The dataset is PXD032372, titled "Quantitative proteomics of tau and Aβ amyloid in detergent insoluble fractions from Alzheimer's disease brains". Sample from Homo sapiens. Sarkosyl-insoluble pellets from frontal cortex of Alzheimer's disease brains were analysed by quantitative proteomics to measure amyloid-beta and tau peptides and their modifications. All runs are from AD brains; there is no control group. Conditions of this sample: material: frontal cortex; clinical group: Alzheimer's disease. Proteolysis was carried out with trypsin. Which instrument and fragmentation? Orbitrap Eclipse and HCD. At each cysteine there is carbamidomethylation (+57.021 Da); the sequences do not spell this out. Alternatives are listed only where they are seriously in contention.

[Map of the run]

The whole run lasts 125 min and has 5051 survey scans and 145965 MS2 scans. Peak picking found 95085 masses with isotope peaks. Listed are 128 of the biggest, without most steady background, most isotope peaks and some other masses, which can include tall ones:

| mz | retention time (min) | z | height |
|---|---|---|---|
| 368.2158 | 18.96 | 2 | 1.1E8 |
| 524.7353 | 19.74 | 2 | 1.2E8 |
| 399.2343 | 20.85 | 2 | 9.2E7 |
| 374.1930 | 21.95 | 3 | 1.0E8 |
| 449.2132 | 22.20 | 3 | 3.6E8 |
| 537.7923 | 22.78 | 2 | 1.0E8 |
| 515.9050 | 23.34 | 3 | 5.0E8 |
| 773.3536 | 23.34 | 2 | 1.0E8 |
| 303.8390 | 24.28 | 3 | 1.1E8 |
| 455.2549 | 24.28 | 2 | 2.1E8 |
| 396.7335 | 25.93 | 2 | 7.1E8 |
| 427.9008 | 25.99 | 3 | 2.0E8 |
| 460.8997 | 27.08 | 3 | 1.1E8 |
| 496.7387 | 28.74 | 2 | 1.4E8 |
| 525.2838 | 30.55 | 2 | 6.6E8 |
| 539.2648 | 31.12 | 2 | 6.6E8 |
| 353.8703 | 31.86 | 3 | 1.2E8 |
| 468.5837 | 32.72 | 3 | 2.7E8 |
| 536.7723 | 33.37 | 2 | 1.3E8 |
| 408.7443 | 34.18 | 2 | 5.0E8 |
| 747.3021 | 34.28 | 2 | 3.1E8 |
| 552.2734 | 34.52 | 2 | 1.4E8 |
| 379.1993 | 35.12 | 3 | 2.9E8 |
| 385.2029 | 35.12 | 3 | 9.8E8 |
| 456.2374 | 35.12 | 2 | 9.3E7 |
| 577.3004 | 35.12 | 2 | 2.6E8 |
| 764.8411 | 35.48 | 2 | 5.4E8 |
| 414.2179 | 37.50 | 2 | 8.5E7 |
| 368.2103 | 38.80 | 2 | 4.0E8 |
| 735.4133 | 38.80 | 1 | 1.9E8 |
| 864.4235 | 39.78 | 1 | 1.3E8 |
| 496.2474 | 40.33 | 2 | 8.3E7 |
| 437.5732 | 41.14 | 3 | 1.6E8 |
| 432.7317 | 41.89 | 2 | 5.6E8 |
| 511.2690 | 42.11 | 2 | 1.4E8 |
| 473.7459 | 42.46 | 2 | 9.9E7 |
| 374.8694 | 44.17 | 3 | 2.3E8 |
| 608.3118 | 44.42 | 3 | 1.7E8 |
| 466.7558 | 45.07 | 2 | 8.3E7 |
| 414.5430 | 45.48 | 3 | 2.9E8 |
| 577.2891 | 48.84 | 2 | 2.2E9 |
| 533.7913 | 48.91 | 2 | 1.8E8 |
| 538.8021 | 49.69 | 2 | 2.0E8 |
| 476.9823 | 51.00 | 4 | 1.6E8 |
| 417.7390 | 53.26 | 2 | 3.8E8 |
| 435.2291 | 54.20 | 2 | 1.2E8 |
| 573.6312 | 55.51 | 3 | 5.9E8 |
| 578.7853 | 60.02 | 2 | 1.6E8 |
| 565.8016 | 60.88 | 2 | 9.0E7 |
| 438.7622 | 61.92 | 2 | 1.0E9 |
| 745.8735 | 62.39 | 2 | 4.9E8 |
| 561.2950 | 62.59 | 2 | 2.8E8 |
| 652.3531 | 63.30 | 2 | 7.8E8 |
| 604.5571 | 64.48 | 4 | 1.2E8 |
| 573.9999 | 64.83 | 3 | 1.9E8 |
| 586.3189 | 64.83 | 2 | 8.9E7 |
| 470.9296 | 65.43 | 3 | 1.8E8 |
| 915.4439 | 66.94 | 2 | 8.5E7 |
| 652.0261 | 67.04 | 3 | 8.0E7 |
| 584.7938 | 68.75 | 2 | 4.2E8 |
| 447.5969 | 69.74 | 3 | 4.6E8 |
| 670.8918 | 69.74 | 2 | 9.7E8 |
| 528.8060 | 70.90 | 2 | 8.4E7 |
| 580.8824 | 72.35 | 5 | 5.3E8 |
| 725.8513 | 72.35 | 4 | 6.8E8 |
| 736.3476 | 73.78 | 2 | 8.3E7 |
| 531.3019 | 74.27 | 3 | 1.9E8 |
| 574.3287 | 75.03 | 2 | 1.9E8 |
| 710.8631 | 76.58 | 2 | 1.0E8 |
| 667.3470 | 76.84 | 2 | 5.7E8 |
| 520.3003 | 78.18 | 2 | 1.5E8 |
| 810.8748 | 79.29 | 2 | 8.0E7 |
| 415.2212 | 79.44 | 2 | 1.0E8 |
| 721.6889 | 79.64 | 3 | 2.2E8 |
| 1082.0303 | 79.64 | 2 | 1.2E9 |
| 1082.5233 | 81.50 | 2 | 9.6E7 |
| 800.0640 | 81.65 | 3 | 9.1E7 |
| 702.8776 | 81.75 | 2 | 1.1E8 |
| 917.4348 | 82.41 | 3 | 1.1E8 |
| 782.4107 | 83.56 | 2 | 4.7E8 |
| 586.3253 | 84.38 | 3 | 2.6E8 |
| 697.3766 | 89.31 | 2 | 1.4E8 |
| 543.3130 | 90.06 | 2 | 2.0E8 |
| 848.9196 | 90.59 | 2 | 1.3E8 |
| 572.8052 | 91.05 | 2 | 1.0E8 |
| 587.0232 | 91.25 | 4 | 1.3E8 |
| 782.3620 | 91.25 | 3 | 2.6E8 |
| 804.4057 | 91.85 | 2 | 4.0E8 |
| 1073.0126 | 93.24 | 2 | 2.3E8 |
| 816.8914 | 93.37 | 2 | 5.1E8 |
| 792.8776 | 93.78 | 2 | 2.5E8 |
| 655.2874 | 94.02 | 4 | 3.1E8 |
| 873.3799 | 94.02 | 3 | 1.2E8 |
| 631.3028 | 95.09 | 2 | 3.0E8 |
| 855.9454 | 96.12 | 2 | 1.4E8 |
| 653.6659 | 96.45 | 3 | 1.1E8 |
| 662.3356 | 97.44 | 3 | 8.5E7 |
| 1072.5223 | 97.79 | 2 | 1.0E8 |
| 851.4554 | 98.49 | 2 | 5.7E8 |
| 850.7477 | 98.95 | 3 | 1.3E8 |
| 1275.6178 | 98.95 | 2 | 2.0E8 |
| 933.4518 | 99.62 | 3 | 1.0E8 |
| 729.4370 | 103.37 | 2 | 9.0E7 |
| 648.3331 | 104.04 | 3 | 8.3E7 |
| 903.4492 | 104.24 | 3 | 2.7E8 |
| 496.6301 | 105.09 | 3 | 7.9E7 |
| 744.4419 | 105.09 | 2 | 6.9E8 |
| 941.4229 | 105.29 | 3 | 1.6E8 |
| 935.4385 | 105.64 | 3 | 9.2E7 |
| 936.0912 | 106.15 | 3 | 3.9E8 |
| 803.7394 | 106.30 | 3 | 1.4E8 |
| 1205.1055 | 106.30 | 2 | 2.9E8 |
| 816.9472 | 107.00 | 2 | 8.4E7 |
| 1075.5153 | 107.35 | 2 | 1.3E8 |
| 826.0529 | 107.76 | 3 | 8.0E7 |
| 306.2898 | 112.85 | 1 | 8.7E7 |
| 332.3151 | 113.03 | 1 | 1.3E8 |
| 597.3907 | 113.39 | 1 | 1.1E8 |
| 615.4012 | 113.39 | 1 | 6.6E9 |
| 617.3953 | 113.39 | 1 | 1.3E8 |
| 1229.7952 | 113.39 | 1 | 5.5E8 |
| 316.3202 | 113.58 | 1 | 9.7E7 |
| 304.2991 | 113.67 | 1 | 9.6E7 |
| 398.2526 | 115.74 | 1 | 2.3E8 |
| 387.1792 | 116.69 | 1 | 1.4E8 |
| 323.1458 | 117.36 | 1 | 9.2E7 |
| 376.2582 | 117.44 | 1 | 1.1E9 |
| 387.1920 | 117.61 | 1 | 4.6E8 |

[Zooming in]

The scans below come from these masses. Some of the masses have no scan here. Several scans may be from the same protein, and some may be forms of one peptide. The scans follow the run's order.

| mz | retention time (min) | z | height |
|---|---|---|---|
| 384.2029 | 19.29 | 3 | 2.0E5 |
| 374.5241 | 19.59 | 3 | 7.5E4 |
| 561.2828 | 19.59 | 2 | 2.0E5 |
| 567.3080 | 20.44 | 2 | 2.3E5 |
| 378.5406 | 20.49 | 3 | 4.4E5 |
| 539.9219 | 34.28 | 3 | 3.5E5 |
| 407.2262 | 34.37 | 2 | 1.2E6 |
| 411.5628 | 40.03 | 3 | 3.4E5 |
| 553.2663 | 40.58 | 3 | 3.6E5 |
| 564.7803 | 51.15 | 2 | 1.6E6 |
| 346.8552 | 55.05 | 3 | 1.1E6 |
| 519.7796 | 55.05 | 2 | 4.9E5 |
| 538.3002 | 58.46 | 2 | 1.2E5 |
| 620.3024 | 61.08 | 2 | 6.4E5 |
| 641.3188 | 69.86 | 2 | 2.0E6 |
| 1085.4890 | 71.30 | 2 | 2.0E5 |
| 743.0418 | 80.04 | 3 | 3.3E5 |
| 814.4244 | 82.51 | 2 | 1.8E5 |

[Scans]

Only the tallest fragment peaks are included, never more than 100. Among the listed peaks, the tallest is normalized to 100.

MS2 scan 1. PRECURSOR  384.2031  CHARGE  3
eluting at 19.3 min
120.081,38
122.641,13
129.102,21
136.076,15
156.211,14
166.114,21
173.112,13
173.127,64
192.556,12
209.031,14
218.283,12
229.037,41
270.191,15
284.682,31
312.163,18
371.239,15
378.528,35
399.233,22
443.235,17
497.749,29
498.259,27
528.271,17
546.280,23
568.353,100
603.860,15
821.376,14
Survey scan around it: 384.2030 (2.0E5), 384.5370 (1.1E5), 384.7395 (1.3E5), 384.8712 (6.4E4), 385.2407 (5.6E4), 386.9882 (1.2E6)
ID: RLEEYERR
Confidence in the match: very high
Protein: Ras GTPase-activating protein nGAP (RASAL2, Q9UJF2)
Ion assignments:
imm. Y 136.08
y2 2+ 166.11
b2 270.19
y4 2+ 312.16
a3 371.24
p-NH3 3+ 378.53
b3 399.23
y3-NH3 443.24
y7 2+ 497.75
b4 528.27

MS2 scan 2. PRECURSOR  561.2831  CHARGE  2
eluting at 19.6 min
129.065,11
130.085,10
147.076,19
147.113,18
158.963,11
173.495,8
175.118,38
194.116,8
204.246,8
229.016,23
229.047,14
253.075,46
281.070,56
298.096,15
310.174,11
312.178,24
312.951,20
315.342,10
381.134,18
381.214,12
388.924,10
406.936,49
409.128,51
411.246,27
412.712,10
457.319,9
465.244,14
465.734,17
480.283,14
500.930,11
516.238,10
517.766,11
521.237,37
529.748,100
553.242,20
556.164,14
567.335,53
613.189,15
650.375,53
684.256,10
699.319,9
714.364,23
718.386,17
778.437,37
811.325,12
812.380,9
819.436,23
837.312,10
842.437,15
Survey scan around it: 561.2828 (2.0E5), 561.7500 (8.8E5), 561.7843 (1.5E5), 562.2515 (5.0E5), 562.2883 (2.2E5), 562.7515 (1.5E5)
ID: SSQTTHGLYK
Confidence in the match: very high
Protein: PiggyBac transposable element-derived protein 5 (PGBD5, Q8N414)
Ion assignments:
y1-NH3 130.09
a2 147.08
y1 147.11
y2 310.17
y8-H2O 2+ 465.24
y8-NH3 2+ 465.73
y4 480.28
y9 2+ 517.77
y6 718.39
b8 812.38
y7 819.44

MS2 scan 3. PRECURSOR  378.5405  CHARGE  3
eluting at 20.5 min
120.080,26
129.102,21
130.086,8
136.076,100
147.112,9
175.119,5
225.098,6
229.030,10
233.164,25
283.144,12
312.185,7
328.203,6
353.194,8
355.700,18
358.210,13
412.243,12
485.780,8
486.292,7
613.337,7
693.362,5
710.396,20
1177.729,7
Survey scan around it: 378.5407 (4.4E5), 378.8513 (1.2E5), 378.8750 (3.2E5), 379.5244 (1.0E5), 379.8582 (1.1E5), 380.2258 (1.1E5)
ID: YFISHKPNK
Confidence in the match: very high
Protein: PiggyBac transposable element-derived protein 5 (PGBD5, Q8N414)
Ion assignments:
imm. F 120.08
y1-H2O 129.10
y1-NH3 130.09
imm. Y 136.08
y1 147.11
internal-SH 225.10
a2 283.14
y5 2+ 312.19
internal-SHK 353.19
y6 2+ 355.70
y3 358.21
y7 2+ 412.24
y8 2+ 485.78
y6-NH3 693.36
y6 710.40

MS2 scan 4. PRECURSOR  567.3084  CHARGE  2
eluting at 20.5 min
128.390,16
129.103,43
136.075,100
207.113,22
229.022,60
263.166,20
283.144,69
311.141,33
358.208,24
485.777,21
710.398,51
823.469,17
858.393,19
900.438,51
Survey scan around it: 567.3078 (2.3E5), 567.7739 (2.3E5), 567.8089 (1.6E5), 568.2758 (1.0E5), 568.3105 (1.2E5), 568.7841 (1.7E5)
The same neutral mass as scan 3, at another charge and at about the same time. Recurring here: scan 3's y3, y6 and y8 2+.
ID: YFISHKPNK
Confidence in the match: very high
Protein: PiggyBac transposable element-derived protein 5 (PGBD5, Q8N414)
Ion assignments:
y1-H2O 129.10
imm. Y 136.08
a2 283.14
b2 311.14
y3 358.21
y8 2+ 485.78
y6 710.40
y7 823.47

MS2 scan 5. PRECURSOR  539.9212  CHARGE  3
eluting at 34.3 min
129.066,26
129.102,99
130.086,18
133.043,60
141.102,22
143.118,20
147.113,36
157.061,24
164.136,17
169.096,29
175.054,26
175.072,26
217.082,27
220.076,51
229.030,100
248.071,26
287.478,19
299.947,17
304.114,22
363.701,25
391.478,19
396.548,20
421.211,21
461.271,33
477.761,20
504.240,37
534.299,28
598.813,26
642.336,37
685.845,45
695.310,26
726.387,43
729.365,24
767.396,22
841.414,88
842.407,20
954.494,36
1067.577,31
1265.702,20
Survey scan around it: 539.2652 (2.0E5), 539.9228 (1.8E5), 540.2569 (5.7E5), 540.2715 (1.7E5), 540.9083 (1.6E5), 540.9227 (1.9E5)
ID: CSSSELIDHQSNLK
Confidence in the match: very high
Protein: Ras GTPase-activating protein nGAP (RASAL2, Q9UJF2)
Ion assignments:
y1-H2O 129.10
y1-NH3 130.09
a1 133.04
y1 147.11
internal-SS-H2O 157.06
internal-SS 175.07
internal-SE 217.08
a2 220.08
b2 248.07
internal-SSE 304.11
y6 2+ 363.70
y7 2+ 421.21
y4 461.27
y8 2+ 477.76
y9 2+ 534.30
y10 2+ 598.81
y11 2+ 642.34
y12 2+ 685.85
y6 726.39
y13 2+ 729.37
y7 841.41
y8 954.49
y9 1067.58

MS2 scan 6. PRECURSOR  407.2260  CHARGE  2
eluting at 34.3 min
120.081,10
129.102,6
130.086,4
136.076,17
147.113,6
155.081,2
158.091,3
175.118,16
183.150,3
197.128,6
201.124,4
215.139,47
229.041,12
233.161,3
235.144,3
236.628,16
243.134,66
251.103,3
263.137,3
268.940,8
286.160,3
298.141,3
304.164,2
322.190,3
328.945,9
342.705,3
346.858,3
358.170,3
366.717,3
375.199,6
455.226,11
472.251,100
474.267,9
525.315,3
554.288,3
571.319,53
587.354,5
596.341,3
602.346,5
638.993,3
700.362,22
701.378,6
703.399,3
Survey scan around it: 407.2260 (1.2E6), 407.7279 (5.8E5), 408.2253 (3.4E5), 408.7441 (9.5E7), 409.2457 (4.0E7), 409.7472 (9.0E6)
ID: LEVPAER
Confidence in the match: very high
Protein: a variant or close relative of Ras GTPase-activating protein nGAP (RASAL2, Q9UJF2)
Ion assignments:
y1-NH3 158.09
y1 175.12
internal-VP 197.13
a2 215.14
y4 2+ 236.63
b2 243.13
y5 2+ 286.16
internal-PAE 298.14
y2 304.16
y3-NH3 358.17
y3 375.20
y4-NH3 455.23
y4 472.25
y5-NH3 554.29
y5 571.32
y6 700.36

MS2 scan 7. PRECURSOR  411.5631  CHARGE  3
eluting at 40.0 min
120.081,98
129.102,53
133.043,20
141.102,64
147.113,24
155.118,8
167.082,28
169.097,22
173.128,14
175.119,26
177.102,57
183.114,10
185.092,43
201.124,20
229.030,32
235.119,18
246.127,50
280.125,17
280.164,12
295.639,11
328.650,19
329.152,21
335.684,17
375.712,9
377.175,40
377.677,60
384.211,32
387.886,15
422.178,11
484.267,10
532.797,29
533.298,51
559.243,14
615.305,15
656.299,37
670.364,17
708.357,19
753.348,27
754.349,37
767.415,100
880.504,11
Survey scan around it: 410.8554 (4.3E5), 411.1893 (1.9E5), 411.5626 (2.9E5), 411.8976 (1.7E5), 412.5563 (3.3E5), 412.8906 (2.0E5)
ID: APPSLPHSASLR
Confidence in the match: very high
Protein: Ras GTPase-activating protein nGAP (RASAL2, Q9UJF2)
Ion assignments:
a2 141.10
b2 169.10
y1 175.12
y6 2+ 335.68
y7 2+ 384.21
y11 3+ 387.89
y9 2+ 484.27
y10 2+ 532.80
y5 533.30
y6 670.36
y7 767.42
y8 880.50

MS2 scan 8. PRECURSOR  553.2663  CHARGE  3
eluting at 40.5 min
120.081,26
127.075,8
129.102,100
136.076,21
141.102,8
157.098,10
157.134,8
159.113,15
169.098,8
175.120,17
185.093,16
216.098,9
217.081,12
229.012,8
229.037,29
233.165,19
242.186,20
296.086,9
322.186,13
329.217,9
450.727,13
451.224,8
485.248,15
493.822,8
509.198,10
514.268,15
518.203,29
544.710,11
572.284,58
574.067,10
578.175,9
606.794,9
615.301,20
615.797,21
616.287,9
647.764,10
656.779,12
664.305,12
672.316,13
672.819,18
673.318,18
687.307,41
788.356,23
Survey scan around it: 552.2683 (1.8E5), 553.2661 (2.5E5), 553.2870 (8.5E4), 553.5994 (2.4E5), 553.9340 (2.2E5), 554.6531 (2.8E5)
ID: LKSPSQDNTDSYFR
Confidence in the match: very high
Protein: Ras GTPase-activating protein nGAP (RASAL2, Q9UJF2)
Ion assignments:
imm. F 120.08
imm. Y 136.08
y1 175.12
b2 242.19
y2 322.19
b3 329.22
y3 485.25
y4 572.28
y11-NH3 2+ 656.78
y5 687.31
y6 788.36

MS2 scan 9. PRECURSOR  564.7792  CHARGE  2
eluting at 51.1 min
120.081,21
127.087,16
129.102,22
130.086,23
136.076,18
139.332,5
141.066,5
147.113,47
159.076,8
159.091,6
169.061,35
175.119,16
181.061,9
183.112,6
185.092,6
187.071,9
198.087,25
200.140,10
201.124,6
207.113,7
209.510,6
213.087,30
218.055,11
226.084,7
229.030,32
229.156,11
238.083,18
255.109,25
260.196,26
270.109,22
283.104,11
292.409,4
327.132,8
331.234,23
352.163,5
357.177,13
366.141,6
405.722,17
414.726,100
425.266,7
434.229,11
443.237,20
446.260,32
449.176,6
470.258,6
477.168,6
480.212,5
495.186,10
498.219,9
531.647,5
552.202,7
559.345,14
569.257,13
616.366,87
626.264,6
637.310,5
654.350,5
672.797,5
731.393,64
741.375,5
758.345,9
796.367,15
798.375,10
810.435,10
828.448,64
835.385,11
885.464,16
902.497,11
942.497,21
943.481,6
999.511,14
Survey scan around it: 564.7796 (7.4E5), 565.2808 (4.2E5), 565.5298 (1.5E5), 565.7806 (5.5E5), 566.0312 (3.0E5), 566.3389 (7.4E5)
ID: EGGGPDGLDALK
Confidence in the match: very high
Protein: PiggyBac transposable element-derived protein 5 (PGBD5, Q8N414)
Ion assignments:
y1-H2O 129.10
y1-NH3 130.09
y1 147.11
a2 159.08
b2-H2O 169.06
internal-PD-CO 185.09
b2 187.07
internal-PD 213.09
b3-H2O 226.08
y2 260.20
internal-GPD 270.11
b4-H2O 283.10
internal-GGPD 327.13
y3 331.23
internal-GLDA 357.18
y8-H2O 2+ 405.72
y8 2+ 414.73
y9-H2O 2+ 434.23
y9 2+ 443.24
y4 446.26
b6-H2O 495.19
internal-PDGLD 498.22
b7-H2O 552.20
y5 559.35
internal-PDGLDA 569.26
y6 616.37
y7 731.39
y8-H2O 810.44
y8 828.45
y9 885.46
y10 942.50
y11 999.51

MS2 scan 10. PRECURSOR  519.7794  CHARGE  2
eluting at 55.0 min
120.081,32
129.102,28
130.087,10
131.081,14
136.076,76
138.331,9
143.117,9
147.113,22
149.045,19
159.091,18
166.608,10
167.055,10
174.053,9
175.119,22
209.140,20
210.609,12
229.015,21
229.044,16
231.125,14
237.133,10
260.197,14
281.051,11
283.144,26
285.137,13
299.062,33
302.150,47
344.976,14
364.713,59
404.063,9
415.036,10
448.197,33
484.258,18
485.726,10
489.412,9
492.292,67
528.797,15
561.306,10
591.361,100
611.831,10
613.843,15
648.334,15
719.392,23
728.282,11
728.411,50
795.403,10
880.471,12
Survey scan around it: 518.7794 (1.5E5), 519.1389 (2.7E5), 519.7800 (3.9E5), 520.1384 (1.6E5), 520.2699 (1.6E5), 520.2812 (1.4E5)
ID: YFHVVAFR
Confidence in the match: high
Protein: PiggyBac transposable element-derived protein 5 (PGBD5, Q8N414)
Ion assignments:
imm. F 120.08
imm. Y 136.08
y1 175.12
internal-HV-CO 209.14
internal-HV 237.13
a2 283.14
internal-FH 285.14
y6 2+ 364.71
b3 448.20
y4 492.29
y5 591.36

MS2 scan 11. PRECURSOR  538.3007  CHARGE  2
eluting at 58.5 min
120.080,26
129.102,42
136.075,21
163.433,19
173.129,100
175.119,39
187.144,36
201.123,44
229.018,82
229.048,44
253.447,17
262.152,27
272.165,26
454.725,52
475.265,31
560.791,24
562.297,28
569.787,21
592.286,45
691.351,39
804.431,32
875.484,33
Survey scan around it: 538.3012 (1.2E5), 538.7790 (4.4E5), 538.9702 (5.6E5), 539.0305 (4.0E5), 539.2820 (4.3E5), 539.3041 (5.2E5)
ID: SLALVMSQAR
Confidence in the match: very high
Protein: PiggyBac transposable element-derived protein 5 (PGBD5, Q8N414)
Ion assignments:
a2 173.13
y1 175.12
b2 201.12
b3 272.17
y5 592.29
y6 691.35
y7 804.43
y8 875.48

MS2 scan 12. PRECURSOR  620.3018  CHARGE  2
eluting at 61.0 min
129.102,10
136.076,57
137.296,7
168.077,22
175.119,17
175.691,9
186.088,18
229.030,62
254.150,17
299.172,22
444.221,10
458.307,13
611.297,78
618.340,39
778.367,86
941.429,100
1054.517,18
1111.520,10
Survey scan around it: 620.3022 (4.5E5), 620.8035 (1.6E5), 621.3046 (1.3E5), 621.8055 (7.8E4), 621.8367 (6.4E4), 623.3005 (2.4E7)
ID: QGIYCCGLLR
Confidence in the match: very high
Protein: PiggyBac transposable element-derived protein 5 (PGBD5, Q8N414)
Ion assignments:
imm. Y 136.08
b2-H2O 168.08
y1 175.12
b2 186.09
b3 299.17
b4-H2O 444.22
y4 458.31
p-H2O 2+ 611.30
y5 618.34
y6 778.37
y7 941.43
y8 1054.52
y9 1111.52

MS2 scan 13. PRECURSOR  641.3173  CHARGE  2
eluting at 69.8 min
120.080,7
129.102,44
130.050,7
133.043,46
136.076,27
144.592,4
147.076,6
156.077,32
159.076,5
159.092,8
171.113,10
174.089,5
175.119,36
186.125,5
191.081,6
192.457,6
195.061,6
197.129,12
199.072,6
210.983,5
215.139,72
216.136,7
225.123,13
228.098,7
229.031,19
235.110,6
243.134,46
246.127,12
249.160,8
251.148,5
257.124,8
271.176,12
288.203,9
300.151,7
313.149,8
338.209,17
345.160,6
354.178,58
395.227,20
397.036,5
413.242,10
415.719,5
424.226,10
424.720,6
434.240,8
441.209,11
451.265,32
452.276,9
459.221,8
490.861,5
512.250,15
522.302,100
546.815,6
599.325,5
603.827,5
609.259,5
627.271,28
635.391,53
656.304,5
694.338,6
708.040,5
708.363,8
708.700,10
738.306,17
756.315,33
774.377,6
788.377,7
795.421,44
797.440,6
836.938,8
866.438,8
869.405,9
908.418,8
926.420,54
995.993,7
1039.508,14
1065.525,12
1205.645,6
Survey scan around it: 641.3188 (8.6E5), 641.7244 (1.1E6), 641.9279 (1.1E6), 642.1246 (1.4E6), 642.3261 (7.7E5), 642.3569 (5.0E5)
ID: ELLGLEDASPTH
Confidence in the match: very high
Protein: PiggyBac transposable element-derived protein 5 (PGBD5, Q8N414)
Ion assignments:
y1 156.08
a2 215.14
b2-H2O 225.12
b2 243.13
y2 257.12
b3-H2O 338.21
y3 354.18
b4-H2O 395.23
b4 413.24
y4 441.21
y5 512.25
y6-H2O 609.26
y6 627.27
y7-H2O 738.31
y7 756.32
y8 869.41
y9-H2O 908.42
y9 926.42
y10 1039.51
Likely co-fragmented peptide: NSKPVHTTILNPHIHLM[+15.9949]GDESACIAYIR [z=5] - y1 175.12, y2 288.20, y3 451.27, y4 522.30, y5 635.39, y6 795.42

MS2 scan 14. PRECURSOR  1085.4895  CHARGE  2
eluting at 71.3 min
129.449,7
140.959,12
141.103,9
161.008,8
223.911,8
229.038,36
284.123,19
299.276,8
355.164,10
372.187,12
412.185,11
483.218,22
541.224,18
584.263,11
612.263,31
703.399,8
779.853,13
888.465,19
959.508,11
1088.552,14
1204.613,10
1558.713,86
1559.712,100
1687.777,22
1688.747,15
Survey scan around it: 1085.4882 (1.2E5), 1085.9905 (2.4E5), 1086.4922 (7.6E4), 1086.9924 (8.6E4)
ID: APDAQEPEEDEAGAGWSAALR
Confidence in the match: high
Protein: PiggyBac transposable element-derived protein 5 (PGBD5, Q8N414)
Ion assignments:
a2 141.10
b3 284.12
b4 355.16
internal-PDAQ 412.19
b5 483.22
internal-PDAQE 541.22
b6 612.26
y6 703.40
y15 2+ 779.85
y9 888.47
y10 959.51
y11 1088.55
y15 1558.71
y15 13C 1559.71
y16 1687.78

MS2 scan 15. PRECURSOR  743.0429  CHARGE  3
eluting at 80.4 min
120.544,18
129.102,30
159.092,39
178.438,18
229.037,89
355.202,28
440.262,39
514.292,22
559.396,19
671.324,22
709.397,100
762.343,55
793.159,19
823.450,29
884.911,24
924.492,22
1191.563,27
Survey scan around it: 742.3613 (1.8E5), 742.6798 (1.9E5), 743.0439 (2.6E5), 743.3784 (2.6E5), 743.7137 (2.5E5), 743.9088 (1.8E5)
ID: KSDCTGLPLSMLTNPATPPAR
Confidence in the match: high
Protein: PiggyBac transposable element-derived protein 5 (PGBD5, Q8N414)
Ion assignments:
y7 2+ 355.20
y4 440.26
y7 709.40
b7 762.34
y8 823.45
y9 924.49

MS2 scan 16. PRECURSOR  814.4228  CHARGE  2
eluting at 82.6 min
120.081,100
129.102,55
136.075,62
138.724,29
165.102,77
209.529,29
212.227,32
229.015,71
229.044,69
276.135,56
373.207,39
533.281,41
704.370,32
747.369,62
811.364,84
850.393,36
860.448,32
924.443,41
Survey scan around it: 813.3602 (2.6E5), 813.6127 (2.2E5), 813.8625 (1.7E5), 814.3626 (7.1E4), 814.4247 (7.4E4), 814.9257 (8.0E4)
ID: FQTITILPM[+15.9949]EQYK
Confidence in the match: high
Protein: Ras GTPase-activating protein nGAP (RASAL2, Q9UJF2)
Ion assignments:
imm. F 120.08
y1-H2O 129.10
imm. Y 136.08
b2 276.14
y6-CH4SO 747.37
y6 811.36
y7-CH4SO 860.45
y7 924.44

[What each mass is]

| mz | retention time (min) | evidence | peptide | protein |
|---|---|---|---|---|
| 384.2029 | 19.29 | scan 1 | RLEEYERR | RASAL2 |
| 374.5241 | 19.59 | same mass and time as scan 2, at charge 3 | SSQTTHGLYK | PGBD5 |
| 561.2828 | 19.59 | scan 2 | SSQTTHGLYK | PGBD5 |
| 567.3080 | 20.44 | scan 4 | YFISHKPNK | PGBD5 |
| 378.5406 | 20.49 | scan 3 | YFISHKPNK | PGBD5 |
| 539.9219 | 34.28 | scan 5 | CSSSELIDHQSNLK | RASAL2 |
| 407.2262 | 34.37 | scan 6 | LEVPAER | a variant or close relative of RASAL2 |
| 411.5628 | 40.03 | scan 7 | APPSLPHSASLR | RASAL2 |
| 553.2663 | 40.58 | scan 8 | LKSPSQDNTDSYFR | RASAL2 |
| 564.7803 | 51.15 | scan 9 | EGGGPDGLDALK | PGBD5 |
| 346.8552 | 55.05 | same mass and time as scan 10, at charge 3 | YFHVVAFR | PGBD5 |
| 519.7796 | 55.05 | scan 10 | YFHVVAFR | PGBD5 |
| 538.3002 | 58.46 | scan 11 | SLALVMSQAR | PGBD5 |
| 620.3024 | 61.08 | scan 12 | QGIYCCGLLR | PGBD5 |
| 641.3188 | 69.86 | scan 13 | ELLGLEDASPTH | PGBD5 |
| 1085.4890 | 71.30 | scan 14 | APDAQEPEEDEAGAGWSAALR | PGBD5 |
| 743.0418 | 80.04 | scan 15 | KSDCTGLPLSMLTNPATPPAR | PGBD5 |
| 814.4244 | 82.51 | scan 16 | FQTITILPM[+15.9949]EQYK | RASAL2 |

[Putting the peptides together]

- Scans 1, 5, 6, 7, 8 and 16: 6 peptides of Ras GTPase-activating protein nGAP (RASAL2, Q9UJF2) or of its close relatives.
- Scans 2, 3, 4, 9, 10, 11, 12, 13, 14 and 15: 9 peptides of PiggyBac transposable element-derived protein 5 (PGBD5, Q8N414). These scans cover residues 79-99, 198-207, 214-231, 305-316, 358-367, 370-390, 461-469 and 513-524 of its 524 residues.